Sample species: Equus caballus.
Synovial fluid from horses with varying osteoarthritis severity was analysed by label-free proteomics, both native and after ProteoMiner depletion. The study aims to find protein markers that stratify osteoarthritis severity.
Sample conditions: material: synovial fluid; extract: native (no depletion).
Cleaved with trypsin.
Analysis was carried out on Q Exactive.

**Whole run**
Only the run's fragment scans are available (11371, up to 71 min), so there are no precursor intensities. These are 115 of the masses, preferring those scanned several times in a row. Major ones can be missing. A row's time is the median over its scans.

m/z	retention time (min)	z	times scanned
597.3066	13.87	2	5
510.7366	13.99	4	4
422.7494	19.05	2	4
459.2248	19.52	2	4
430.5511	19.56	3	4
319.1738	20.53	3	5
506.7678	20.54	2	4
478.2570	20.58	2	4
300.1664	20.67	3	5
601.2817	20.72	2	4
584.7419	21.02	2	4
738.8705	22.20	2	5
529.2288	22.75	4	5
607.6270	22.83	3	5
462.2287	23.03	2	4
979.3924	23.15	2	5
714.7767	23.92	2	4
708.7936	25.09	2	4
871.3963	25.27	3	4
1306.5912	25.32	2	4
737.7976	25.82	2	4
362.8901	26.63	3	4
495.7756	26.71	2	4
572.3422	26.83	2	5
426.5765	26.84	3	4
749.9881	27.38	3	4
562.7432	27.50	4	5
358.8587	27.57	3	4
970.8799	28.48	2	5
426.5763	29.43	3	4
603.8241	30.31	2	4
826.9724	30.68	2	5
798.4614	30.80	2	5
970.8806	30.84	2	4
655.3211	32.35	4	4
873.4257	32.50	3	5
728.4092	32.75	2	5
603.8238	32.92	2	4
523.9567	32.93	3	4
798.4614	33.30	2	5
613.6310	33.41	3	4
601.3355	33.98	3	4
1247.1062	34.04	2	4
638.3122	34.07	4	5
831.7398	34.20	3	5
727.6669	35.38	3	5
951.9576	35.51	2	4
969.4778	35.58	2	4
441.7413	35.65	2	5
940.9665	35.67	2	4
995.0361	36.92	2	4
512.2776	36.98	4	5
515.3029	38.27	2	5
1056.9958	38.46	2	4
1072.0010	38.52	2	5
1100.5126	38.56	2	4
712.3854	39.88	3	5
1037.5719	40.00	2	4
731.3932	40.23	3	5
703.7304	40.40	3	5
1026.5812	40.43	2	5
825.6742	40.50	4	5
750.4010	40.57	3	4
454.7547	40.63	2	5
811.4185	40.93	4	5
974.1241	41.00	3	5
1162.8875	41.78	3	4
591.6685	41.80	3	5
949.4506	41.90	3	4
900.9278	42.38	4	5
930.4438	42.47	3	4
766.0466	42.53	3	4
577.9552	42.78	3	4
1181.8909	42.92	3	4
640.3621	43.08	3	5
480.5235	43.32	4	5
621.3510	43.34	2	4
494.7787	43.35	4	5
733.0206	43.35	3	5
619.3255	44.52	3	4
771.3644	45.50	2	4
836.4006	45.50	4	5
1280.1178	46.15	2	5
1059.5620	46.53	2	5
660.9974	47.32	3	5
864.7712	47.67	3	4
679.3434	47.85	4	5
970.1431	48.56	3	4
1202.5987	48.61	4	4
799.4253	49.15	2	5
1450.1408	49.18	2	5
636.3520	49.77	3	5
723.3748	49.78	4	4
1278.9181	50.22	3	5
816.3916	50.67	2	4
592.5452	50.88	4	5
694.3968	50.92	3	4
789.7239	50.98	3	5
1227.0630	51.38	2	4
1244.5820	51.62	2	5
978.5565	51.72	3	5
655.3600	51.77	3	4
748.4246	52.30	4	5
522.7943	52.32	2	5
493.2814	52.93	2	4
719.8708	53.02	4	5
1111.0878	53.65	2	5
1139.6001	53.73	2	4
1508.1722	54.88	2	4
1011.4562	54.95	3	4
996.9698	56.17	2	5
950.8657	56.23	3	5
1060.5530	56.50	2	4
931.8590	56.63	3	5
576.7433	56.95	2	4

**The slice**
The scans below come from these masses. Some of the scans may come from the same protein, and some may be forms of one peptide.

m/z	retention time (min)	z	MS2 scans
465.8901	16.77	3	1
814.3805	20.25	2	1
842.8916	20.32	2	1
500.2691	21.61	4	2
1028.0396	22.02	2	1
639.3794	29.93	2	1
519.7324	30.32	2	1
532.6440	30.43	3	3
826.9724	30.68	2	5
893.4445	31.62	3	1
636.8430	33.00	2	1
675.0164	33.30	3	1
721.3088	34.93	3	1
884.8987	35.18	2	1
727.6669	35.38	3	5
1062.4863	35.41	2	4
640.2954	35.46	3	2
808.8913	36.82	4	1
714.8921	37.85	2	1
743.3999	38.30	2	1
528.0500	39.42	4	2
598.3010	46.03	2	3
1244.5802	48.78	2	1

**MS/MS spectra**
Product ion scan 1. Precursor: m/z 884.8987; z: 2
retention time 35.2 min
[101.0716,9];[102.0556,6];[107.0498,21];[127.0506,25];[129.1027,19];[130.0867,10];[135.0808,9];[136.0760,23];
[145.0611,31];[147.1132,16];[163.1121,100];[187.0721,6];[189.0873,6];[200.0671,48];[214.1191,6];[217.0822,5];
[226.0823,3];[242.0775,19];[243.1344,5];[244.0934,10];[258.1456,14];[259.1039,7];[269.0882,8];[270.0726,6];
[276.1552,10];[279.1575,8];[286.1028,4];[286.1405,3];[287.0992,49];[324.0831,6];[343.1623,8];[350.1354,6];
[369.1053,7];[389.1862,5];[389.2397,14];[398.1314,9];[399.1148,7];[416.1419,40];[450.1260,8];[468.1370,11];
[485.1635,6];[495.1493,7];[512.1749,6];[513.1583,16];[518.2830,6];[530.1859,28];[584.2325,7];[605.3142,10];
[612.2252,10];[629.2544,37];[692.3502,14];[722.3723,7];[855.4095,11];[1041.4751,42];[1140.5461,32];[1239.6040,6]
Ions assigned: 287.0992 (b_2); 1041.4751 (y_9); 416.1419 (b_3); 629.2544 (b_5); 1140.5461 (y_10); 145.0611 (a_1); 530.1859 (b_4); 136.0760 (imm. Y); 129.1027 (y_1-H2O); 147.1132 (y_1); 513.1583 (b_4-NH3); 258.1456 (y_2-H2O); 692.3502 (y_6); 389.2397 (y_3); 855.4095 (y_7); 276.1552 (y_2); 130.0867 (y_1-NH3); 244.0934 (int(NE)); 605.3142 (y_5); 612.2252 (b_5-NH3); 398.1314 (b_3-H2O); 343.1623 (int(ENV)); 269.0882 (b_2-H2O); 259.1039 (a_2); 399.1148 (b_3-NH3); 189.0873 (int(SE-CO)); 214.1191 (int(NV)); 518.2830 (y_4); 102.0556 (imm. E); 512.1749 (b_4-H2O); 350.1354 (int(GEY)); 1239.6040 (y_11); 187.0721 (int(GE)); 270.0726 (b_2-NH3); 217.0822 (int(SE)); 243.1344 (int(EL)); 226.0823 (int(NE-H2O)); 286.1405 (int(VGE))
Hits: {"D(cam)NENVVGEYSSELEK": "45%", "(cam)-DNENVVGEYSSELEK": "15%"}
The fragments leave the site open.

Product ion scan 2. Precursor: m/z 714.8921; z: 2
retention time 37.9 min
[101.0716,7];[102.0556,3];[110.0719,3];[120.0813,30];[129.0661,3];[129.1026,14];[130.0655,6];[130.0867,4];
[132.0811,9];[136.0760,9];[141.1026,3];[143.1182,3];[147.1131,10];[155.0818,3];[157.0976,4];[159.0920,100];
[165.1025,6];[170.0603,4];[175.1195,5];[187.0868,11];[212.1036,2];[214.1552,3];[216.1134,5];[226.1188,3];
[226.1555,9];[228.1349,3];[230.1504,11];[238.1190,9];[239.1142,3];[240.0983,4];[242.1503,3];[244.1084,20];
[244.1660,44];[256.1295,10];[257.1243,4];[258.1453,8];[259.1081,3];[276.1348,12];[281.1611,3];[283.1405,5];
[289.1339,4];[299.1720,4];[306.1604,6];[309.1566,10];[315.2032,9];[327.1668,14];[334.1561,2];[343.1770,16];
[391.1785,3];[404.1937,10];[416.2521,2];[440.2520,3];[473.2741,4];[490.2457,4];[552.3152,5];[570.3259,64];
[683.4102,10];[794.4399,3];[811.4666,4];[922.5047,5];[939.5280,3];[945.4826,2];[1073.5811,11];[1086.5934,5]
Ions assigned: 159.0920 (imm. W); 570.3259 (y_6); 244.1660 (y_2); 120.0813 (imm. F); 244.1084 (int(GW)); 343.1770 (b_3); 327.1668 (int(PGTA)); 129.1026 (a_2); 276.1348 (int(FQ)); 147.1131 (y_1); 683.4102 (y_7); 256.1295 (int(PGT)); 404.1937 (int(FQQ)); 315.2032 (y_3); 238.1190 (int(PGT-H2O)); 226.1555 (y_2-H2O); 101.0716 (imm. Q); 306.1604 (int(WF-CO)); 922.5047 (y_9-NH3); 1086.5934 (y_10); 216.1134 (int(GW-CO)); 552.3152 (y_6-H2O); 257.1243 (int(QQ)); 811.4666 (y_8); 490.2457 (b_4); 130.0867 (y_1-NH3); 157.0976 (b_2); 473.2741 (y_5); 214.1552 (int(QI-CO)); 939.5280 (y_9); 391.1785 (int(GWF)); 794.4399 (y_8-NH3); 155.0818 (int(PG)); 242.1503 (int(QI)); 334.1561 (int(WF)); 416.2521 (y_4)
Hits: {"VGWFQQIPGTAPK": "90%"}

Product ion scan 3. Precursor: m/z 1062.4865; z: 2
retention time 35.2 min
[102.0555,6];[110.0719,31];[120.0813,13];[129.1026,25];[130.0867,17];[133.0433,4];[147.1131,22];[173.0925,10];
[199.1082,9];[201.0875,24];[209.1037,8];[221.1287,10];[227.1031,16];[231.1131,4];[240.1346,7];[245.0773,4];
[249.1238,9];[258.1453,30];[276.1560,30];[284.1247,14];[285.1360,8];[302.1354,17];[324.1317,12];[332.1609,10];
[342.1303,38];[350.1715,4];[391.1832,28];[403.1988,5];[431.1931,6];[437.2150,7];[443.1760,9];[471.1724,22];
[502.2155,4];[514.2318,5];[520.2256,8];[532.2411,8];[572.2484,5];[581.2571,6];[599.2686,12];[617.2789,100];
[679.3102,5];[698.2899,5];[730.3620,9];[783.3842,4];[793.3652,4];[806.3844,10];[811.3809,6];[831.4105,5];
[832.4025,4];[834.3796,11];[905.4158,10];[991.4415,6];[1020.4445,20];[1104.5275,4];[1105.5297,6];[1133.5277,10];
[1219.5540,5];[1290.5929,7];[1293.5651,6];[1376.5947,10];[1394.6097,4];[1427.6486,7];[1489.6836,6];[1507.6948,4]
Ions assigned: 617.2789 (y_5); 342.1303 (int(PED)); 110.0719 (imm. H); 258.1453 (y_2-H2O); 276.1560 (y_2); 391.1832 (y_3); 129.1026 (y_1-H2O); 201.0875 (b_2); 147.1131 (y_1); 471.1724 (int(PEDE)); 1020.4445 (b_9); 130.0867 (y_1-NH3); 302.1354 (b_3); 227.1031 (int(PE)); 284.1247 (b_3-H2O); 120.0813 (imm. F); 324.1317 (int(HAD)); 599.2686 (y_5-H2O); 834.3796 (b_7); 1133.5277 (b_10); 173.0925 (a_2); 905.4158 (b_8); 1376.5947 (b_12-H2O); 221.1287 (int(TF-CO)); 332.1609 (int(TFT-H2O)); 806.3844 (a_7); 730.3620 (y_6); 199.1082 (int(PE-CO)); 249.1238 (int(TF)); 532.2411 (b_5-H2O); 520.2256 (y_4); 285.1360 (int(FH)); 209.1037 (int(HA)); 437.2150 (int(HADI)); 1290.5929 (y_11); 1427.6486 (y_12); 1105.5297 (a_10); 431.1931 (b_4-H2O); 102.0555 (imm. E); 991.4415 (y_8); 1489.6836 (b_13-H2O); 1293.5651 (b_11); 831.4105 (y_7); 679.3102 (b_6-H2O); 1219.5540 (y_10); 1507.6948 (b_13); 502.2155 (y_4-H2O); 1104.5275 (y_9); 231.1131 (int(TF-H2O)); 133.0433 (imm. C(cam)); 245.0773 (int(ED)); 350.1715 (int(TFT)); 1394.6097 (b_12)
Hits: {"AETFTFHADIC(cam)TLPEDEK": "99%"}

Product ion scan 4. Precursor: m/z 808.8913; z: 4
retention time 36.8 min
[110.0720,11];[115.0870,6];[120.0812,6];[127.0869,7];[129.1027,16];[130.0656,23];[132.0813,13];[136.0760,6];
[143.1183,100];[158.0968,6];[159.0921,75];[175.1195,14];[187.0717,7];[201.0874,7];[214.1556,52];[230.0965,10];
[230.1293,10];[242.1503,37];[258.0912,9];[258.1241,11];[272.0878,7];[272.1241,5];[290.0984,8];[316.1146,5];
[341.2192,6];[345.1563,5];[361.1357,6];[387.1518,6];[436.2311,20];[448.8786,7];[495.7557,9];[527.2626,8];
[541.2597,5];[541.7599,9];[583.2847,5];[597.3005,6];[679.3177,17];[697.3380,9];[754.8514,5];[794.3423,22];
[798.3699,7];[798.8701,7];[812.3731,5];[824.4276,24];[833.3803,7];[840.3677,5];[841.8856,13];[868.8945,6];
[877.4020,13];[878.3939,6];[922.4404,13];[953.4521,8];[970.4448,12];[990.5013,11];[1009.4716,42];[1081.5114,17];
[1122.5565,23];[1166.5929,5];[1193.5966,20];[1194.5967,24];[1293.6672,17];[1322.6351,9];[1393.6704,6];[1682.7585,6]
Ions assigned: 143.1183 (a_1); 159.0921 (imm. W); 214.1556 (a_2); 1009.4716 (y_8); 242.1503 (b_2); 1194.5967 (b_11); 824.4276 (b_8); 1122.5565 (y_9); 794.3423 (y_6); 436.2311 (y_3); 1193.5966 (y_10); 1081.5114 (b_10); 679.3177 (y_5); 1293.6672 (b_12); 175.1195 (y_1); 877.4020 (y_16^2); 922.4404 (y_7); 841.8856 (y_15^2); 970.4448 (y_17^2); 258.1241 (int(WA)); 110.0720 (imm. H); 230.1293 (int(WA-CO)); 230.0965 (int(PC(cam)-CO)); 697.3380 (y_12^2); 1322.6351 (y_11); 258.0912 (int(PC(cam))); 290.0984 (int(SSD)); 798.8701 (y_14^2 M+1); 272.0878 (int(SSD-H2O)); 201.0874 (int(AE)); 833.3803 (y_15-NH3^2); 798.3699 (y_14^2); 187.0717 (int(DA)); 341.2192 (b_3); 361.1357 (int(ASSD)); 597.3005 (y_10^2); 1682.7585 (y_15); 387.1518 (int(DAEA)); 120.0812 (imm. F); 1393.6704 (y_12); 868.8945 (y_16-NH3^2); 541.2597 (b_10^2); 345.1563 (int(WAS)); 1166.5929 (a_11); 272.1241 (int(AEA)); 754.8514 (y_13^2); 316.1146 (int(DAE))
Hits: {"(cam)-LAVTTHGSPC(cam)LVWASSDAEALSKDQDFNR": "65%"}

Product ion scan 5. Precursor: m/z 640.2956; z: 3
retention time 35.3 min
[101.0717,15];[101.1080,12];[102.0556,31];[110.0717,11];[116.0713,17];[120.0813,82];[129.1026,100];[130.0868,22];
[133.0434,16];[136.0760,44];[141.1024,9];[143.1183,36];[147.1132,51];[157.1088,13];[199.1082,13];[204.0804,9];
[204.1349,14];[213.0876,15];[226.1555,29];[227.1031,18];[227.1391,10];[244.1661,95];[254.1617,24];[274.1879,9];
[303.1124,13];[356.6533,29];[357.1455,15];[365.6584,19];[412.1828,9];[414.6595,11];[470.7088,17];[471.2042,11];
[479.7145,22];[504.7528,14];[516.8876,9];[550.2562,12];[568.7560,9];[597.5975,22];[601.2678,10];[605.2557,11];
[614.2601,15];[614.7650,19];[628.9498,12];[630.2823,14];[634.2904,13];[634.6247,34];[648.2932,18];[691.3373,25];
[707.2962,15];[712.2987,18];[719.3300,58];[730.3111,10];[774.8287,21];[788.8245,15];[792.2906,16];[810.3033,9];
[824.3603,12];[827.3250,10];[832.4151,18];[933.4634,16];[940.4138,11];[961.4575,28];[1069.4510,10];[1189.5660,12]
Ions assigned: 129.1026 (y_1-H2O); 244.1661 (y_2); 120.0813 (imm. F); 719.3300 (b_6); 147.1132 (y_1); 136.0760 (imm. Y); 634.6247 (parent-NH3^3); 102.0556 (imm. E); 226.1555 (y_2-H2O); 356.6533 (y_6-H2O^2); 961.4575 (b_8); 691.3373 (a_6); 254.1617 (b_2); 130.0868 (y_1-NH3); 479.7145 (y_8^2); 365.6584 (y_6^2); 712.2987 (y_6-H2O); 832.4151 (b_7); 648.2932 (b_5); 470.7088 (y_8-H2O^2); 133.0434 (imm. C(cam)); 933.4634 (a_8); 707.2962 (b_12^2); 788.8245 (b_13^2); 357.1455 (y_6-NH3^2); 630.2823 (b_5-H2O); 634.2904 (parent-H2O^3); 101.1080 (imm. K); 824.3603 (y_14-H2O^2); 1189.5660 (b_10); 940.4138 (y_8-H2O); 414.6595 (y_7-NH3^2); 471.2042 (y_8-NH3^2); 1069.4510 (y_9-H2O); 827.3250 (y_7-H2O); 227.1391 (y_2-NH3); 730.3111 (y_6)
Hits: {"RPC(cam)FSALELDEGYVPK + a calcium ion in place of two protons (+37.947 Da) (site open)": "90%"}

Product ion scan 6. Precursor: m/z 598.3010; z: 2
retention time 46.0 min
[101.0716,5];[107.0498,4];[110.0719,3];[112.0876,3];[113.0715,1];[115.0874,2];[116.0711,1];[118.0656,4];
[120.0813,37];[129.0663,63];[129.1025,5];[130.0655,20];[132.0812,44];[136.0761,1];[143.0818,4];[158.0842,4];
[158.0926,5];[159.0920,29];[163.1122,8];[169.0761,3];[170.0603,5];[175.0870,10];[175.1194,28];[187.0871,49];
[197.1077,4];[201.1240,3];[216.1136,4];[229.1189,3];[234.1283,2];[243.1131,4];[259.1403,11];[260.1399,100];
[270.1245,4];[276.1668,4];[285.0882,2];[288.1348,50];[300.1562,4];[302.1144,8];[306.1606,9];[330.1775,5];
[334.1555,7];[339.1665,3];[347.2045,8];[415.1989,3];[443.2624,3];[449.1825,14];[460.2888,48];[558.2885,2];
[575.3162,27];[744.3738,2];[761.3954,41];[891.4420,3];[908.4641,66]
Ions assigned: 260.1399 (a_2); 908.4641 (y_7); 288.1348 (b_2); 460.2888 (y_4); 761.3954 (y_6); 120.0813 (imm. F); 159.0920 (imm. W); 175.1194 (y_1); 575.3162 (y_5); 449.1825 (int(FWD)); 259.1403 (y_2-NH3); 306.1606 (int(WF-CO)); 347.2045 (y_3); 302.1144 (int(WD)); 334.1555 (int(WF)); 158.0926 (y_1-NH3); 330.1775 (y_3-NH3); 276.1668 (y_2); 270.1245 (b_2-H2O); 300.1562 (int(DLA)); 201.1240 (int(DL-CO)); 229.1189 (int(DL)); 112.0876 (imm. R-NH3); 415.1989 (int(WDL)); 443.2624 (y_4-NH3); 891.4420 (y_7-NH3); 558.2885 (y_5-NH3); 744.3738 (y_6-NH3)
Hits: {"TWFWDLATR": "99%"}

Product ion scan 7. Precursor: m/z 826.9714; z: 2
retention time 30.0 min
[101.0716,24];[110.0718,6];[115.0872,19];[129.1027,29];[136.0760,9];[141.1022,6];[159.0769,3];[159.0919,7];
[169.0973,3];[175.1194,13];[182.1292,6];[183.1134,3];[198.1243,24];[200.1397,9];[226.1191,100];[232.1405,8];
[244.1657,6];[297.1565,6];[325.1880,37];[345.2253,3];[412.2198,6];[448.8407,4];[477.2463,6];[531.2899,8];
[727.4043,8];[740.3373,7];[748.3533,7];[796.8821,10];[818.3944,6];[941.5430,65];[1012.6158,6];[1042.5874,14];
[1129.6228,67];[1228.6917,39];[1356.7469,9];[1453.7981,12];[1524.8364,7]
Ions assigned: 226.1191 (int(PQ)); 1129.6228 (y_10); 941.5430 (y_8); 1228.6917 (y_11); 325.1880 (int(PQV)); 101.0716 (imm. Q); 198.1243 (int(PQ-CO)); 1042.5874 (y_9); 175.1194 (y_1); 1453.7981 (y_13); 200.1397 (b_2); 1356.7469 (y_12); 531.2899 (y_4); 727.4043 (y_13^2); 232.1405 (y_2); 1524.8364 (y_14); 182.1292 (b_2-H2O); 141.1022 (int(AP-CO)); 297.1565 (int(APQ)); 412.2198 (int(PQVS)); 345.2253 (y_3); 183.1134 (b_2-NH3); 169.0973 (int(AP))
Hits: {"KAPQVSTPTLVE(cam)IGR": "90%"}

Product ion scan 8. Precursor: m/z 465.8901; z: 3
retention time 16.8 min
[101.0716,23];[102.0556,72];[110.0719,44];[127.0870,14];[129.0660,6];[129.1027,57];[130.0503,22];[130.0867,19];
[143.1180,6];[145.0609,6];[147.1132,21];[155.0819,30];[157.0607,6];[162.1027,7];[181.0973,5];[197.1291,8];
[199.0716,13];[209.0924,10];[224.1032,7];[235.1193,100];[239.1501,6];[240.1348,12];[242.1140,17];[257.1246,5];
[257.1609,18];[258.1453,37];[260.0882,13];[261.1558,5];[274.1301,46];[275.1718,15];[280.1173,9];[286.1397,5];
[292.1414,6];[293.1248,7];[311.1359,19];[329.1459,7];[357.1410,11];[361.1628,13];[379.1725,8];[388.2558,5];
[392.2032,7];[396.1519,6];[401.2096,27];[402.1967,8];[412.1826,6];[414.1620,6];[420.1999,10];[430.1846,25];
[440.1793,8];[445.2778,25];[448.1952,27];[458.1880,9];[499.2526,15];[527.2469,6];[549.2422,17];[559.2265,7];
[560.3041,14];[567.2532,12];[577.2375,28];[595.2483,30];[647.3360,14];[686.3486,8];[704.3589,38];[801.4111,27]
Ions assigned: 235.1193 (b_2); 102.0556 (imm. E); 129.1027 (y_1-H2O); 274.1301 (b_3-H2O); 110.0719 (imm. H); 704.3589 (y_7); 258.1453 (y_2-NH3); 595.2483 (b_6); 155.0819 (int(PG)); 577.2375 (b_6-H2O); 401.2096 (y_8^2); 448.1952 (b_5-H2O); 801.4111 (y_8); 445.2778 (y_4); 101.0716 (imm. Q); 147.1132 (y_1); 130.0867 (y_1-NH3); 257.1609 (y_2-H2O); 242.1140 (int(PGS)); 275.1718 (y_2); 647.3360 (y_6); 560.3041 (y_5); 127.0870 (int(PG-CO)); 361.1628 (b_4-H2O); 260.0882 (int(GSD)); 567.2532 (a_6); 357.1410 (int(PGSD)); 420.1999 (y_13^3); 458.1880 (int(PGSSE)); 379.1725 (b_4); 686.3486 (y_7-H2O); 224.1032 (int(PGS-H2O)); 329.1459 (int(PGSS)); 392.2032 (y_8-H2O^2); 292.1414 (b_3); 414.1620 (int(PGSDG)); 527.2469 (int(PGSDGL)); 145.0609 (int(GS)); 286.1397 (int(DGL)); 388.2558 (y_3)
Hits: {"HPGSSEPGSDGLQK": "99%"}

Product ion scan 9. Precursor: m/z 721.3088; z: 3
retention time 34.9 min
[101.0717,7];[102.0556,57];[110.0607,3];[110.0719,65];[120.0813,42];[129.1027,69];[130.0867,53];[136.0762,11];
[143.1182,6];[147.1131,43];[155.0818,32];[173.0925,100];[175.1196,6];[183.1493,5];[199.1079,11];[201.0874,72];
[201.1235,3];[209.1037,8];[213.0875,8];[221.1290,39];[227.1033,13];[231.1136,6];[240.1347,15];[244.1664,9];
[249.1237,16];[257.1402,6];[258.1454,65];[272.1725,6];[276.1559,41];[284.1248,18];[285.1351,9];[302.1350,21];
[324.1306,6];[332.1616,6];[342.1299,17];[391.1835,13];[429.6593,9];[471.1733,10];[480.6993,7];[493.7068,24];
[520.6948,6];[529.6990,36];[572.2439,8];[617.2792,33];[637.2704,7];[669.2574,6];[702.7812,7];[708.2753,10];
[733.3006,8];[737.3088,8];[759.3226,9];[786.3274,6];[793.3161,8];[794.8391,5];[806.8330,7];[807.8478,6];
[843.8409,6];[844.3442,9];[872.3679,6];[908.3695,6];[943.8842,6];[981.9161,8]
Against scan 3, this peptide measures about 37.95 Da heavier. Shared peaks include that scan's b_2, b_3, y_1, y_2, y_3 and y_5.
Ions assigned: 173.0925 (a_2); 201.0874 (b_2); 129.1027 (y_1-H2O); 258.1454 (y_2-H2O); 110.0719 (imm. H); 102.0556 (imm. E); 130.0867 (y_1-NH3); 147.1131 (y_1); 120.0813 (imm. F); 276.1559 (y_2); 221.1290 (int(TF-CO)); 529.6990 (b_9^2); 617.2792 (y_5); 302.1350 (b_3); 284.1248 (b_3-H2O); 342.1299 (int(PED)); 249.1237 (int(TF)); 391.1835 (y_3); 227.1033 (int(PE)); 199.1079 (int(PE-CO)); 471.1733 (int(PEDE)); 285.1351 (int(FH)); 209.1037 (int(HA)); 733.3006 (y_12^2); 806.8330 (y_13^2); 257.1402 (int(FH-CO)); 520.6948 (b_9-H2O^2); 231.1136 (int(TF-H2O)); 943.8842 (b_16^2)
Hits: {"AETFTFHADIC(cam)TLPEDEK plus a calcium ion in place of two protons (+37.947 Da), site not determined": "90%"}

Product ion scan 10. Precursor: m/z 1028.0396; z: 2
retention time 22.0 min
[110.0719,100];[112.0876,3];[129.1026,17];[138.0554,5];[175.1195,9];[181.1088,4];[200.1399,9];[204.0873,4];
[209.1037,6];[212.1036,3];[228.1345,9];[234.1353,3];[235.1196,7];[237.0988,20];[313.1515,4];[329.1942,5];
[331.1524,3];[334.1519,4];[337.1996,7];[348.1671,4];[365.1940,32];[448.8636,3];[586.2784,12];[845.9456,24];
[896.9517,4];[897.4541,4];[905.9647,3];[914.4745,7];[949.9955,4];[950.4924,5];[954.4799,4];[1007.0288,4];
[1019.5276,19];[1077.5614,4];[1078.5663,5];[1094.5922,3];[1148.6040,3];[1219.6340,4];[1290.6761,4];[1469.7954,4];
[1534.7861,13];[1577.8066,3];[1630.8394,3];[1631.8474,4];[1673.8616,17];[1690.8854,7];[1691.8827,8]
Ions assigned: 110.0719 (imm. H); 365.1940 (b_3); 845.9456 (y_17^2); 1019.5276 (parent-NH3^2); 129.1026 (a_1); 1673.8616 (y_17-NH3); 586.2784 (y_5); 175.1195 (y_1); 228.1345 (b_2); 200.1399 (a_2); 1691.8827 (y_17 M+1); 235.1196 (int(HP)); 337.1996 (a_3); 1690.8854 (y_17); 914.4745 (y_18^2); 209.1037 (int(AH)); 950.4924 (y_19^2 M+1); 329.1942 (y_3); 1078.5663 (y_10-NH3 M+1); 1077.5614 (y_10-NH3); 313.1515 (int(PNT)); 949.9955 (y_19^2); 181.1088 (int(AH-CO)); 1219.6340 (y_12-NH3); 1290.6761 (y_13-NH3); 1469.7954 (b_15); 112.0876 (imm. R-NH3); 212.1036 (int(PN)); 905.9647 (y_18-NH3^2); 1094.5922 (y_10); 1148.6040 (y_11-NH3)
Hits: {"(cam)-VAHPNTAAAAGPVVRPC(cam)PGR": "40%"}

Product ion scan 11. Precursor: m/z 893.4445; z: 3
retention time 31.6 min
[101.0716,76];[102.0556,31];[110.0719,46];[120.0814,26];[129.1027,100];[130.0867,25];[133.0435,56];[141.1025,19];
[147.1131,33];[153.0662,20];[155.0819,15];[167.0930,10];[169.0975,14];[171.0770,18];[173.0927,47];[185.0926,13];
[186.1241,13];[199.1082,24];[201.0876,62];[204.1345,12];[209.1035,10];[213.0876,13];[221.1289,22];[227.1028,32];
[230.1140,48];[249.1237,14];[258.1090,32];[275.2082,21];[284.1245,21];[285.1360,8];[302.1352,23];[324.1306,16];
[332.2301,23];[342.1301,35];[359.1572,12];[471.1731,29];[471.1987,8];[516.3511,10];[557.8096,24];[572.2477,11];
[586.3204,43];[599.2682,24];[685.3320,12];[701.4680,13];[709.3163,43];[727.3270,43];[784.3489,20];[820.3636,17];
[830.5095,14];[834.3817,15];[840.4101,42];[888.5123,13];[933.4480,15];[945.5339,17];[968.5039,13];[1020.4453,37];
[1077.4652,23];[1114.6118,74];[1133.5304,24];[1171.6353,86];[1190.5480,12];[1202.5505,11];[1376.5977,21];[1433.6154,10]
Compared with scan 3, this peptide measures about 554.35 Da heavier. Shared peaks include that scan's b_2, b_3, b_7, b_9, b_10 and y_1. Moved by the same mass: scan 3's y_2 to 830.5095 (y_6 here), y_3 to 945.5339 (y_7 here), y_5 to 1171.6353 (y_9 here).
Ions assigned: 129.1027 (y_1-H2O); 1171.6353 (y_9); 101.0716 (imm. Q); 201.0876 (b_2); 133.0435 (imm. C(cam)); 173.0927 (a_2); 110.0719 (imm. H); 586.3204 (y_9^2); 1020.4453 (b_9); 342.1301 (int(PED)); 147.1131 (y_1); 102.0556 (imm. E); 471.1731 (int(PEDE)); 120.0814 (imm. F); 130.0867 (y_1-NH3); 1133.5304 (b_10); 302.1352 (b_3); 284.1245 (b_3-H2O); 1376.5977 (b_12-H2O); 275.2082 (y_2); 784.3489 (int(PEDEK(cam)Q)); 945.5339 (y_7); 324.1306 (int(HAD)); 834.3817 (b_7); 830.5095 (y_6); 701.4680 (y_5); 516.3511 (y_4); 471.1987 (int(FHAD))
Hits: {"AETFTFHADIC(cam)TLPEDEK(cam)QIKK": "70%"}

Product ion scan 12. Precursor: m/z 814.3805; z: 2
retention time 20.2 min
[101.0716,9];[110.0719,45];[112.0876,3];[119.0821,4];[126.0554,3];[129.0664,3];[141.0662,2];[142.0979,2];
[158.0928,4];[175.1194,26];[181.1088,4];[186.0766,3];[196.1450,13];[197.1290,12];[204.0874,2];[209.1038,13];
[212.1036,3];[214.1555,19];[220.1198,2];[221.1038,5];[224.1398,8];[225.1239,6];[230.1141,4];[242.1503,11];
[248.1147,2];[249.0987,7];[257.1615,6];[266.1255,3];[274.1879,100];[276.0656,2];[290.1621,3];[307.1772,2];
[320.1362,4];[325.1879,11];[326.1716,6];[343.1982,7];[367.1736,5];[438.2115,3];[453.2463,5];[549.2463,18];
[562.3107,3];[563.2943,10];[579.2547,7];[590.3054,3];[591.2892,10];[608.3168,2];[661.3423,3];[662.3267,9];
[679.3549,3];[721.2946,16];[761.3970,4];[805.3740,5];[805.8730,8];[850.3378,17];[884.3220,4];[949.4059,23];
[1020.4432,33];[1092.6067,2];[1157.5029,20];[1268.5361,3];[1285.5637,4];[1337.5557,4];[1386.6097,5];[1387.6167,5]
Ions assigned: 274.1879 (y_2); 110.0719 (imm. H); 1020.4432 (y_9); 175.1194 (y_1); 949.4059 (y_8); 1157.5029 (y_10); 214.1555 (a_2); 549.2463 (y_4); 850.3378 (y_7); 721.2946 (y_6); 209.1038 (int(HA)); 325.1879 (b_3-H2O); 242.1503 (b_2); 591.2892 (b_5-NH3); 101.0716 (a_1); 662.3267 (b_6-NH3); 224.1398 (b_2-H2O); 805.8730 (parent-NH3^2); 579.2547 (y_10^2); 343.1982 (b_3); 326.1716 (b_3-NH3); 225.1239 (b_2-NH3); 257.1615 (y_2-NH3); 367.1736 (int(TQH)); 1387.6167 (y_12 M+1); 453.2463 (b_4-H2O); 1386.6097 (y_12); 805.3740 (parent-H2O^2); 230.1141 (int(TQ)); 181.1088 (int(HA-CO)); 158.0928 (y_1-NH3); 761.3970 (b_7-NH3); 1285.5637 (y_11); 1337.5557 (b_12-NH3); 266.1255 (int(QH)); 438.2115 (int(TQHA)); 590.3054 (b_5-H2O); 212.1036 (int(TQ-H2O)); 661.3423 (b_6-H2O); 112.0876 (imm. R-NH3); 1268.5361 (y_11-NH3); 679.3549 (b_6); 276.0656 (int(DC(cam))); 608.3168 (b_5)
Hits: {"QLTQHAVEGDC(cam)DVR": "99%"}

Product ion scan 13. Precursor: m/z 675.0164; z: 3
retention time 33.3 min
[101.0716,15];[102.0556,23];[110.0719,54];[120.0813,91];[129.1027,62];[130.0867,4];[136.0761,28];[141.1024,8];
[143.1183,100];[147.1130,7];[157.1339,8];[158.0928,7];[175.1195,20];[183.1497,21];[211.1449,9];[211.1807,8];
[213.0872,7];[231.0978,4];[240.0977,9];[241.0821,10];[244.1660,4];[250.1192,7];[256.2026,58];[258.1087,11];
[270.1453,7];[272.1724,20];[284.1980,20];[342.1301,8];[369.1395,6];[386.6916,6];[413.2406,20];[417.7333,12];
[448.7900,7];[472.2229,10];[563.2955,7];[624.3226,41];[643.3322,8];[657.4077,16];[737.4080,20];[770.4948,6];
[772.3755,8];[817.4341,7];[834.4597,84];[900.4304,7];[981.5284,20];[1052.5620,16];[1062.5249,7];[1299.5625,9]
Ions assigned: 143.1183 (a_1); 120.0813 (imm. F); 834.4597 (y_8); 256.2026 (a_2); 110.0719 (imm. H); 624.3226 (y_6); 102.0556 (imm. E); 183.1497 (int(PL-CO)); 272.1724 (y_2); 284.1980 (b_2); 737.4080 (y_7); 175.1195 (y_1); 413.2406 (b_3); 981.5284 (y_9); 1052.5620 (y_10); 101.0716 (imm. Q); 417.7333 (y_8^2); 258.1087 (int(EQ)); 240.0977 (int(EQ-H2O)); 211.1449 (int(PL)); 772.3755 (b_6); 643.3322 (b_5); 900.4304 (b_7); 213.0872 (int(ET-H2O)); 158.0928 (y_1-NH3); 817.4341 (y_8-NH3); 563.2955 (int(PLGGTH)); 231.0978 (int(ET))
Hits: {"(cam)-LLETEEQAAFPLGGTHPR": "75%"}

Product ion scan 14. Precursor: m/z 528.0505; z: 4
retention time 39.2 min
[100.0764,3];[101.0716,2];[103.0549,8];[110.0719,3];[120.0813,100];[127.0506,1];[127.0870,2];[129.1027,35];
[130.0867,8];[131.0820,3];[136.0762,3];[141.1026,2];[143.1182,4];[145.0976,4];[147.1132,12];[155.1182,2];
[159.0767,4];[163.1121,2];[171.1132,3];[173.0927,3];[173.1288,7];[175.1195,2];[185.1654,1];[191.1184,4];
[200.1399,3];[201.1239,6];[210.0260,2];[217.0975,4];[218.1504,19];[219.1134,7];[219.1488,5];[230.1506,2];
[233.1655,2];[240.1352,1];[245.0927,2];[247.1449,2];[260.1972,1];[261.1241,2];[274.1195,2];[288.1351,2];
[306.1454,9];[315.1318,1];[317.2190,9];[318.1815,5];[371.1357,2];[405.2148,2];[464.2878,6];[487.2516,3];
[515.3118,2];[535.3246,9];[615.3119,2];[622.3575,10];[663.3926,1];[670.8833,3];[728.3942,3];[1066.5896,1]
Ions assigned: 120.0813 (imm. F); 129.1027 (y_1-H2O); 218.1504 (y_2); 147.1132 (y_1); 622.3575 (y_6); 535.3246 (y_5); 306.1454 (int(FSA)); 317.2190 (y_3); 130.0867 (y_1-NH3); 219.1134 (int(AF)); 464.2878 (y_4); 201.1239 (y_2-NH3); 318.1815 (int(AFV)); 219.1488 (int(FV-CO)); 143.1182 (int(LG-CO)); 191.1184 (int(AF-CO)); 159.0767 (int(SA)); 728.3942 (b_6); 171.1132 (int(LG)); 131.0820 (int(SA-CO)); 200.1399 (y_2-H2O); 487.2516 (b_4); 670.8833 (b_12^2); 247.1449 (int(FV)); 230.1506 (int(TK)); 615.3119 (b_5); 101.0716 (a_1); 288.1351 (int(FSA-H2O)); 405.2148 (int(SAFV))
Hits: {"(cam)-ATKEQLKTVLGNFSAFVAK": "40%", "ATK(cam)EQLKTVLGNFSAFVAK": "20%", "ATKE(cam)QLKTVLGNFSAFVAK": "15%"}
The fragments leave the site open.

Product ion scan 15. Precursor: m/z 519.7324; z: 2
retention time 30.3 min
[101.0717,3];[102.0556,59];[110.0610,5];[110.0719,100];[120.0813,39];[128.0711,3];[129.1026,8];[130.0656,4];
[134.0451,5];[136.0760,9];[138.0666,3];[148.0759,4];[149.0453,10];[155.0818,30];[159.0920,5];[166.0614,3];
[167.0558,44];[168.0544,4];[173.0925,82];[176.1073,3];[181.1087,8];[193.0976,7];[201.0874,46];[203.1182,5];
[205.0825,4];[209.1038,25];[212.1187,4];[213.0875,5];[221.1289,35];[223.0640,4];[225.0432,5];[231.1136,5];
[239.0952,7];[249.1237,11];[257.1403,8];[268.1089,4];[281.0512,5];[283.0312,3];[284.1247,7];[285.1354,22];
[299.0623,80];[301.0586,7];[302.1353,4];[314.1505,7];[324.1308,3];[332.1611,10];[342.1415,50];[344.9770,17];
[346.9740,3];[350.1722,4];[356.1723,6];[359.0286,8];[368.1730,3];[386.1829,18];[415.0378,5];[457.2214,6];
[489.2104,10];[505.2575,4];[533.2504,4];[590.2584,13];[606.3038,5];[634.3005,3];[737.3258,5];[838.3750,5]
Compared with scan 3, the neutral mass is about 1085.51 Da lighter. The peaks in common include that scan's b_2 and b_3. Shifted by that mass: that scan's y_10 to 134.0451 (y_1 here), y_11 to 205.0825 (y_2 here), y_12 to 342.1415 (y_3 here).
Ions assigned: 110.0719 (imm. H); 173.0925 (a_2); 102.0556 (imm. E); 342.1415 (y_3); 201.0874 (b_2); 120.0813 (imm. F); 221.1289 (int(TF-CO)); 209.1038 (int(HA)); 285.1354 (int(FH)); 386.1829 (int(TFH)); 590.2584 (y_5); 249.1237 (int(TF)); 332.1611 (int(TFT-H2O)); 489.2104 (y_4); 257.1403 (int(FH-CO)); 181.1087 (int(HA-CO)); 284.1247 (b_3-H2O); 356.1723 (int(FHA)); 457.2214 (int(TFHA)); 231.1136 (int(TF-H2O)); 134.0451 (y_1); 838.3750 (y_7); 737.3258 (y_6); 350.1722 (int(TFT)); 205.0825 (y_2); 302.1353 (b_3); 533.2504 (int(FTFH)); 324.1308 (y_3-H2O); 368.1730 (int(TFH-H2O))
Hits: {"AETFTFHAD": "99%"}

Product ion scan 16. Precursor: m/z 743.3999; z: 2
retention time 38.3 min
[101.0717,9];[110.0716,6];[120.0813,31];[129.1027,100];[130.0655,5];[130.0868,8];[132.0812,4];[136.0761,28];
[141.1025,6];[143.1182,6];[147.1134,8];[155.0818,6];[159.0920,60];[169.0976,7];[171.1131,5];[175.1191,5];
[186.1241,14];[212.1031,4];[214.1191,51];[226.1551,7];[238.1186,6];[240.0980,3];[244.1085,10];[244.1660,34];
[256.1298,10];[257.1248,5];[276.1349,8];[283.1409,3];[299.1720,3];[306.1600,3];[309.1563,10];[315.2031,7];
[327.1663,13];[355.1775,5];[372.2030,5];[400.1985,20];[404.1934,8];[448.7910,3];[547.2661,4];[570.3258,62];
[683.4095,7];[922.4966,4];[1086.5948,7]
Compared with scan 2, the neutral mass is about 57.02 Da heavier. The peaks in common include that scan's y_1, y_2, y_3, y_6, y_7 and y_10. Shifted by that mass: scan 2's b_2 to 214.1191, b_3 to 400.1985, b_4 to 547.2661.
Ions assigned: 129.1027 (a_1); 570.3258 (y_6); 159.0920 (imm. W); 214.1191 (b_2); 244.1660 (y_2); 120.0813 (imm. F); 400.1985 (b_3); 186.1241 (a_2); 327.1663 (int(PGTA)); 244.1085 (int(GW)); 256.1298 (int(PGT)); 101.0717 (imm. Q); 276.1349 (int(FQ)); 147.1134 (y_1); 130.0868 (y_1-NH3); 404.1934 (int(FQQ)); 226.1551 (y_2-H2O); 315.2031 (y_3); 683.4095 (y_7); 169.0976 (int(AP)); 1086.5948 (y_10); 155.0818 (int(PG)); 141.1025 (int(AP-CO)); 238.1186 (int(PGT-H2O)); 257.1248 (int(QQ)); 372.2030 (a_3); 547.2661 (b_4); 922.4966 (y_9-NH3)
Hits: {"(cam)-VGWFQQIPGTAPK": "75%"}

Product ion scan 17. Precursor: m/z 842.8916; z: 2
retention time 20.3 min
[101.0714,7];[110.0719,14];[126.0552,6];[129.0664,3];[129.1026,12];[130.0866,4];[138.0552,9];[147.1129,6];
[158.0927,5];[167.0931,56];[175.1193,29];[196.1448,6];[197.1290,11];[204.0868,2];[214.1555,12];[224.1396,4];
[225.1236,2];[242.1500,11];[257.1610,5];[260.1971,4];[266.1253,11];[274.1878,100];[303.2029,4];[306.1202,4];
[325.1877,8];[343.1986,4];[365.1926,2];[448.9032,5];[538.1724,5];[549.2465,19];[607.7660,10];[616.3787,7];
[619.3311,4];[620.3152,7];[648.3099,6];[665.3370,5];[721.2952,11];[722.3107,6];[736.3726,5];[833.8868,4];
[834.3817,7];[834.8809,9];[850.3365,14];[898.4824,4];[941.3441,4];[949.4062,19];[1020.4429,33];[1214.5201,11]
Compared with scan 12, this peptide measures about 57.02 Da heavier. The peaks in common include that scan's b_3, y_1, y_2, y_4, y_6, y_7, y_8 and y_9. Moved by the same mass, divided by the ion's charge: scan 12's b_5 to 665.3370, b_6 to 736.3726, y_10 to 1214.5201, y_10^2 to 607.7660.
Ions assigned: 274.1878 (y_2); 1020.4429 (y_9); 175.1193 (y_1); 949.4062 (y_8); 549.2465 (y_4); 850.3365 (y_7); 110.0719 (imm. H); 214.1555 (a_2); 1214.5201 (y_10); 721.2952 (y_6); 266.1253 (int(H(cam)A)); 242.1500 (b_2); 607.7660 (y_10^2); 834.8809 (parent-NH3^2 M+1); 325.1877 (b_3-H2O); 834.3817 (parent-NH3^2); 101.0714 (a_1); 648.3099 (b_5-NH3); 736.3726 (b_6); 257.1610 (y_2-NH3); 158.0927 (y_1-NH3); 665.3370 (b_5); 224.1396 (b_2-H2O); 833.8868 (parent-H2O^2); 343.1986 (b_3); 225.1236 (b_2-NH3); 365.1926 (int(H(cam)AV))
Hits: {"QLTQH(cam)AVEGDC(cam)DVR": "90%"}

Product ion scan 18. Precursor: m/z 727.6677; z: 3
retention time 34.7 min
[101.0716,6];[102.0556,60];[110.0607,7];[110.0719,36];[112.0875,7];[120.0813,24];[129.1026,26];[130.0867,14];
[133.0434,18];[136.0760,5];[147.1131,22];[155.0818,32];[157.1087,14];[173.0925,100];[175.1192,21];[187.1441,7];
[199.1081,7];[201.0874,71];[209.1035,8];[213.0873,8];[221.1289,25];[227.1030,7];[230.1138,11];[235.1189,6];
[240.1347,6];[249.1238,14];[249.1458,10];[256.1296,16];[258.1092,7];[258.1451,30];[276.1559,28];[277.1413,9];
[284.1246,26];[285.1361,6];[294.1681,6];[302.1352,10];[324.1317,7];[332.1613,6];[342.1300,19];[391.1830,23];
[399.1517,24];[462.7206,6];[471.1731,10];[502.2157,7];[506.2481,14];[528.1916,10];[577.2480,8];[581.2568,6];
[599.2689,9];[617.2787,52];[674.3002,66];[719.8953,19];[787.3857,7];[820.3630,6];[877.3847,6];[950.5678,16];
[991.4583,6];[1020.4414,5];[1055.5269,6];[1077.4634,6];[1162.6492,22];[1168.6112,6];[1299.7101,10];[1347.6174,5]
Ions assigned: 173.0925 (a_2); 201.0874 (b_2); 674.3002 (y_5); 102.0556 (imm. E); 110.0719 (imm. H); 258.1451 (y_2-H2O); 276.1559 (y_2); 284.1246 (b_3-H2O); 129.1026 (y_1-H2O); 221.1289 (int(TF-CO)); 120.0813 (imm. F); 399.1517 (int(PE(cam)D)); 391.1830 (y_3); 147.1131 (y_1); 133.0434 (imm. C(cam)); 130.0867 (y_1-NH3); 249.1238 (int(TF)); 302.1352 (b_3); 528.1916 (int(PE(cam)DE)); 209.1035 (int(HA)); 577.2480 (y_4); 324.1317 (int(HAD)); 787.3857 (y_6); 285.1361 (int(FH)); 1020.4414 (b_9); 1347.6174 (y_11)
Hits: {"AETFTFHADIC(cam)TLPE(cam)DEK": "30%", "AETFTFHAD(cam)IC(cam)TLPEDEK": "25%", "AETFTFH(cam)ADIC(cam)TLPEDEK": "15%"}
The fragments leave the site open.

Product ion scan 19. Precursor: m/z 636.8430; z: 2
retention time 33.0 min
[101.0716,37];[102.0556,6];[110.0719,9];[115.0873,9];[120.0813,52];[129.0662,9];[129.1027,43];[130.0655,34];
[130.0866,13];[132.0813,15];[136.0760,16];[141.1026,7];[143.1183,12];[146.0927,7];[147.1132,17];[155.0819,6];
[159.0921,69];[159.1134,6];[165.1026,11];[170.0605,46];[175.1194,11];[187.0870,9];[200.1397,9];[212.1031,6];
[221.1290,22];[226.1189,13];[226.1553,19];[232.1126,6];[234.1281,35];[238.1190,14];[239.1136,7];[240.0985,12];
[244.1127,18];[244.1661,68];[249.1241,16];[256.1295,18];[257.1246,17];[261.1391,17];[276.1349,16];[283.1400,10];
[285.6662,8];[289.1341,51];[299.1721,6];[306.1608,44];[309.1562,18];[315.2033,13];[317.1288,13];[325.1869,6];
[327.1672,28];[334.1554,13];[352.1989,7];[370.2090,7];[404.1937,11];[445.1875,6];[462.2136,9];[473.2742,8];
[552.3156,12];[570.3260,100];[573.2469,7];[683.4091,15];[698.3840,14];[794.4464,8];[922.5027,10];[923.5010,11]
Against scan 2, this peptide measures about 156.10 Da lighter. Shared peaks include scan 2's y_1, y_2, y_3, y_5, y_6 and y_7. Shifted by that mass: scan 2's b_4 to 334.1554 (b_2 here).
Ions assigned: 570.3260 (y_6); 159.0921 (imm. W); 244.1661 (y_2); 120.0813 (imm. F); 306.1608 (a_2); 129.1027 (y_1-H2O); 101.0716 (imm. Q); 327.1672 (int(PGTA)); 226.1553 (y_2-H2O); 256.1295 (int(PGT)); 147.1132 (y_1); 683.4091 (y_7); 238.1190 (int(PGT-H2O)); 130.0866 (y_1-NH3); 334.1554 (b_2); 315.2033 (y_3); 552.3156 (y_6-H2O); 923.5010 (y_9-NH3 M+1); 404.1937 (int(FQQ)); 922.5027 (y_9-NH3); 462.2136 (b_3); 285.6662 (y_6^2); 794.4464 (y_8-NH3); 473.2742 (y_5); 573.2469 (b_4-NH3); 370.2090 (int(QQI)); 445.1875 (b_3-NH3)
Hits: {"WFQQIPGTAPK": "99%"}

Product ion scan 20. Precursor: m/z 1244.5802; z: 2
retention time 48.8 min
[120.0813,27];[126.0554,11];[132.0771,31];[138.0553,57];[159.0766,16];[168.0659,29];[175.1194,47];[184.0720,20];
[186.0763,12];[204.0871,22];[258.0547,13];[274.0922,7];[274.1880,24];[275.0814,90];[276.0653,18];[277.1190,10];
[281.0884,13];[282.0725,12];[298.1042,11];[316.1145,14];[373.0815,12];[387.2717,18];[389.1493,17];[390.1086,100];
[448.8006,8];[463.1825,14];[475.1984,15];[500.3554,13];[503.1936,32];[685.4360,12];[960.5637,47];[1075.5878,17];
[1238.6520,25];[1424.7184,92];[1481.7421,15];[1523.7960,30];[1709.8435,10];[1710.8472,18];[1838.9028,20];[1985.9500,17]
Ions assigned: 390.1086 (b_3); 1424.7184 (y_12); 275.0814 (b_2); 175.1194 (y_1); 960.5637 (y_8); 503.1936 (b_4); 1523.7960 (y_13); 120.0813 (imm. F); 1238.6520 (y_10); 274.1880 (y_2); 1838.9028 (y_15); 387.2717 (y_3); 276.0653 (int(C(cam)D)); 1710.8472 (y_14 M+1); 389.1493 (int(C(cam)DL)); 1075.5878 (y_9); 1985.9500 (y_16); 475.1984 (a_4); 463.1825 (int(FEE(cam))); 316.1145 (int(EE(cam))); 258.0547 (b_2-NH3); 500.3554 (y_4); 373.0815 (b_3-NH3); 685.4360 (y_6); 298.1042 (int(EE(cam)-H2O)); 277.1190 (int(FE)); 1709.8435 (y_14)
Hits: {"NC(cam)DLFEE(cam)VGEYDFQNALIVR": "70%"}

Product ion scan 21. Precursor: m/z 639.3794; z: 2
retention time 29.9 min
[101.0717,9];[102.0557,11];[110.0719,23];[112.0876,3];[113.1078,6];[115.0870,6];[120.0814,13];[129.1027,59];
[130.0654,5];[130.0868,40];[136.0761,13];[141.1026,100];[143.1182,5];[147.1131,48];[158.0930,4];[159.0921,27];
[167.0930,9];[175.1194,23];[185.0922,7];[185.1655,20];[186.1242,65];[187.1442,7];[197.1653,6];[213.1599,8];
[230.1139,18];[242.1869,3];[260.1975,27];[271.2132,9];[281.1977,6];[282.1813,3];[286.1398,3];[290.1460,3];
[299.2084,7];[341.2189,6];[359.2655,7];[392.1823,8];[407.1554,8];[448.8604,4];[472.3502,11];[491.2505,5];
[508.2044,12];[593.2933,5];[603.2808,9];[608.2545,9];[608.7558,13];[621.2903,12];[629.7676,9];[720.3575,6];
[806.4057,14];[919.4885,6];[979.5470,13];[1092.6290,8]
Ions assigned: 186.1242 (b_1); 129.1027 (y_1-H2O); 147.1131 (y_1); 130.0868 (y_1-NH3); 260.1975 (y_2); 806.4057 (b_6); 136.0761 (imm. Y); 979.5470 (y_8); 508.2044 (int(TQYD)); 472.3502 (y_4); 101.0717 (imm. Q); 271.2132 (a_2); 392.1823 (int(YDL)); 1092.6290 (y_9); 407.1554 (int(QYD)); 359.2655 (y_3); 299.2084 (b_2); 919.4885 (b_7); 281.1977 (b_2-H2O); 491.2505 (int(YDLV)); 242.1869 (y_2-H2O); 282.1813 (b_2-NH3)
Hits: {"(cam)-KLTQYDLVIK": "50%", "K(cam)LTQYDLVIK": "40%"}
The fragments leave the site open.

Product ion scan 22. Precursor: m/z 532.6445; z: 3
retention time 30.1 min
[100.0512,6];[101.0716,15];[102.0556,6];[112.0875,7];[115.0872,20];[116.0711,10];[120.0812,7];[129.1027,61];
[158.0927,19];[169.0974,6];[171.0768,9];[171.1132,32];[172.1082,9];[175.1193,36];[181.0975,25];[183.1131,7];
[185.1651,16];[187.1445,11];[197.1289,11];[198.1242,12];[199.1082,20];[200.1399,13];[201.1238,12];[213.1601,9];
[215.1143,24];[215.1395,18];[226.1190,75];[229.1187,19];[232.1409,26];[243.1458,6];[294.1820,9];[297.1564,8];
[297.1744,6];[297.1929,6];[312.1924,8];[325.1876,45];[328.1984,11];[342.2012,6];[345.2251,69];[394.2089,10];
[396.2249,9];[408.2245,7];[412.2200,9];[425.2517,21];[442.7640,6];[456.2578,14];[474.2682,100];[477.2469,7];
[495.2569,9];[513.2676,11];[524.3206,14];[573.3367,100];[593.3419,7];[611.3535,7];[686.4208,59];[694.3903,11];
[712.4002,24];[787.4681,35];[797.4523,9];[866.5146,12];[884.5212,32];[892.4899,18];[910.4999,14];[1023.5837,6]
Against scan 7, this peptide measures about 57.02 Da lighter. Shared peaks include scan 7's b_2, y_1, y_2 and y_3. Moved by the same mass: scan 7's y_4 to 474.2682, y_8 to 884.5212.
Ions assigned: 474.2682 (y_4); 573.3367 (y_5); 226.1190 (int(PQ)); 345.2251 (y_3); 686.4208 (y_6); 325.1876 (int(PQV)); 175.1193 (y_1); 787.4681 (y_7); 884.5212 (y_8); 171.1132 (int(IG)); 232.1409 (y_2); 181.0975 (int(TP-H2O)); 712.4002 (b_7); 215.1143 (y_2-NH3); 425.2517 (b_4); 199.1082 (int(TP)); 229.1187 (int(VE)); 158.0927 (y_1-NH3); 215.1395 (int(TL)); 892.4899 (b_9-H2O); 185.1651 (int(LV-CO)); 101.0716 (imm. Q); 910.4999 (b_9); 456.2578 (y_4-H2O); 524.3206 (b_5); 200.1399 (b_2); 866.5146 (y_8-H2O); 201.1238 (int(VE-CO)); 198.1242 (int(PQ-CO)); 328.1984 (y_3-NH3); 187.1445 (int(TL-CO)); 513.2676 (int(PQVST)); 694.3903 (b_7-H2O); 197.1289 (int(TL-H2O)); 396.2249 (b_8-H2O^2); 412.2200 (int(PQVS)); 294.1820 (int(PTL-H2O)); 213.1601 (int(LV)); 312.1924 (int(PTL)); 297.1564 (int(APQ)); 112.0875 (imm. R-NH3); 183.1131 (b_2-NH3); 408.2245 (b_4-NH3); 593.3419 (b_6-H2O); 611.3535 (b_6); 297.1929 (b_3); 297.1744 (b_6-H2O^2); 102.0556 (imm. E); 342.2012 (int(LVE)); 1023.5837 (b_10); 442.7640 (y_8^2); 169.0974 (int(AP))
Hits: {"KAPQVSTPTLVEIGR": "99%"}

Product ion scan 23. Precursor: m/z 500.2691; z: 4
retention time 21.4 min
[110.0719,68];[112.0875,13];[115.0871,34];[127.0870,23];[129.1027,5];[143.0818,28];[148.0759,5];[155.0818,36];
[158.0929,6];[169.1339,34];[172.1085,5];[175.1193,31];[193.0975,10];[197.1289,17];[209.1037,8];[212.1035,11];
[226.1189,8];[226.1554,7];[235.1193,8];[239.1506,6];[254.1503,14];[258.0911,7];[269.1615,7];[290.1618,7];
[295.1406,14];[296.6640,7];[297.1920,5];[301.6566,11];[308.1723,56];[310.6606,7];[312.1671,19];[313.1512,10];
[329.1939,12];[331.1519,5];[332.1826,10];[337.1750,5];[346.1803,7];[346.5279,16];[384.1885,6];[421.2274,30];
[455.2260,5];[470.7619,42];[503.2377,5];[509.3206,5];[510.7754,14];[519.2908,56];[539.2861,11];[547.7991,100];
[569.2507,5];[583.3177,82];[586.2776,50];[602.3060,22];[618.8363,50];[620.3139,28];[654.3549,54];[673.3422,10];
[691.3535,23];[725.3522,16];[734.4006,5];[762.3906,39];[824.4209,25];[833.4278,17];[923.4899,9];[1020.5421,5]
Ions assigned: 547.7991 (y_10^2); 583.3177 (y_11^2); 110.0719 (imm. H); 519.2908 (y_9^2); 308.1723 (b_3); 654.3549 (y_13^2); 586.2776 (y_5); 618.8363 (y_12^2); 470.7619 (y_8^2); 762.3906 (b_8); 155.0818 (int(GP)); 169.1339 (int(PV-CO)); 115.0871 (int(AA-CO)); 175.1193 (y_1); 421.2274 (y_7^2); 143.0818 (int(AA)); 620.3139 (b_6); 824.4209 (y_7-NH3); 691.3535 (b_7); 127.0870 (int(GP-CO)); 602.3060 (b_6-H2O); 312.1671 (y_3-NH3); 833.4278 (b_9); 197.1289 (int(PV)); 346.5279 (y_9^3); 725.3522 (y_6-NH3); 254.1503 (int(GPV)); 295.1406 (int(PNT-H2O)); 510.7754 (y_9-NH3^2); 112.0875 (imm. R-NH3); 329.1939 (y_3); 539.2861 (y_10-NH3^2); 212.1035 (int(PN)); 301.6566 (b_6-H2O^2); 313.1512 (int(PNT)); 673.3422 (b_7-H2O); 923.4899 (y_8-NH3); 209.1037 (int(AH)); 235.1193 (int(HP)); 226.1189 (int(AGP)); 346.1803 (b_7^2); 310.6606 (b_6^2); 258.0911 (int(PC(cam))); 290.1618 (b_3-H2O); 158.0929 (y_1-NH3); 384.1885 (int(PNTA)); 1020.5421 (y_9-NH3); 337.1750 (b_7-H2O^2); 569.2507 (y_5-NH3); 734.4006 (a_8); 455.2260 (int(PNTAA))
Hits: {"VAHPNTAAAAGPVVRPC(cam)PGR": "99%"}

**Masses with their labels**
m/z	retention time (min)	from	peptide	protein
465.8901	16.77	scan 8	HPGSSEPGSDGLQK	FGA
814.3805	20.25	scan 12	QLTQHAVEGDC(cam)DVR	AHSG
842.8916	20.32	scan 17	QLTQH(cam)AVEGDC(cam)DVR	AHSG
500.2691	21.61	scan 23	VAHPNTAAAAGPVVRPC(cam)PGR	AHSG
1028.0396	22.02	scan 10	(cam)-VAHPNTAAAAGPVVRPC(cam)PGR (only a guess)	AHSG, if the peptide is right
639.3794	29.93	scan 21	(cam)-KLTQYDLVIK (site uncertain)	ITIH1
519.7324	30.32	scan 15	AETFTFHAD	ALB
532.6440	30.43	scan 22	KAPQVSTPTLVEIGR	ALB
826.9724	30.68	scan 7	KAPQVSTPTLVE(cam)IGR	ALB
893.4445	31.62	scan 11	AETFTFHADIC(cam)TLPEDEK(cam)QIKK (uncertain)	ALB, if the peptide is right
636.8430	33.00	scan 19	WFQQIPGTAPK	IGL
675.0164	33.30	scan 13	(cam)-LLETEEQAAFPLGGTHPR (uncertain)	G6PC1, if the peptide is right
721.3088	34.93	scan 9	AETFTFHADIC(cam)TLPEDEK and a calcium ion in place of two protons (+37.947 Da), position not fixed by the fragments	ALB
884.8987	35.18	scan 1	D(cam)NENVVGEYSSELEK (only a guess)	FGB, if the peptide is right
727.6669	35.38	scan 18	AETFTFHADIC(cam)TLPE(cam)DEK (only a guess)	ALB, if the peptide is right
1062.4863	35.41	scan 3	AETFTFHADIC(cam)TLPEDEK	ALB
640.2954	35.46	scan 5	RPC(cam)FSALELDEGYVPK with a calcium ion in place of two protons (+37.947 Da); the site is not settled	ALB
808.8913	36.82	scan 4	(cam)-LAVTTHGSPC(cam)LVWASSDAEALSKDQDFNR (uncertain)	Prothrombin (F7BFJ1), if the peptide is right
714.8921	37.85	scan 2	VGWFQQIPGTAPK	IGL
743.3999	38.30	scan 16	(cam)-VGWFQQIPGTAPK (uncertain)	IGL, if the peptide is right
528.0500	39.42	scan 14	(cam)-ATKEQLKTVLGNFSAFVAK (only a guess)	ALB, if the peptide is right
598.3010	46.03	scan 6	TWFWDLATR	HPX
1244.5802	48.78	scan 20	NC(cam)DLFEE(cam)VGEYDFQNALIVR (uncertain)	ALB, if the peptide is right

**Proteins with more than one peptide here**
- Scans 2 and 19: 2 peptides of Immmunoglobulin lambda light chain variable region (IGL, A0A0A1E6K4). These scans cover residues 54-66 of its 225 residues. Scan 16 may belong here too.
- Scans 3, 5, 7, 9, 15 and 22: 4 peptides of Albumin (ALB, P35747). These scans cover residues 437-451, 508-523 and 527-544 of its 607 residues. Scans 11, 14, 18 and 20 may belong here too.
- Scans 12, 17 and 23: 2 peptides of Alpha-2-HS-glycoprotein (AHSG, A0A5F5Q0V8). These scans cover residues 103-116 and 338-357 of its 363 residues. Scan 10 may belong here too.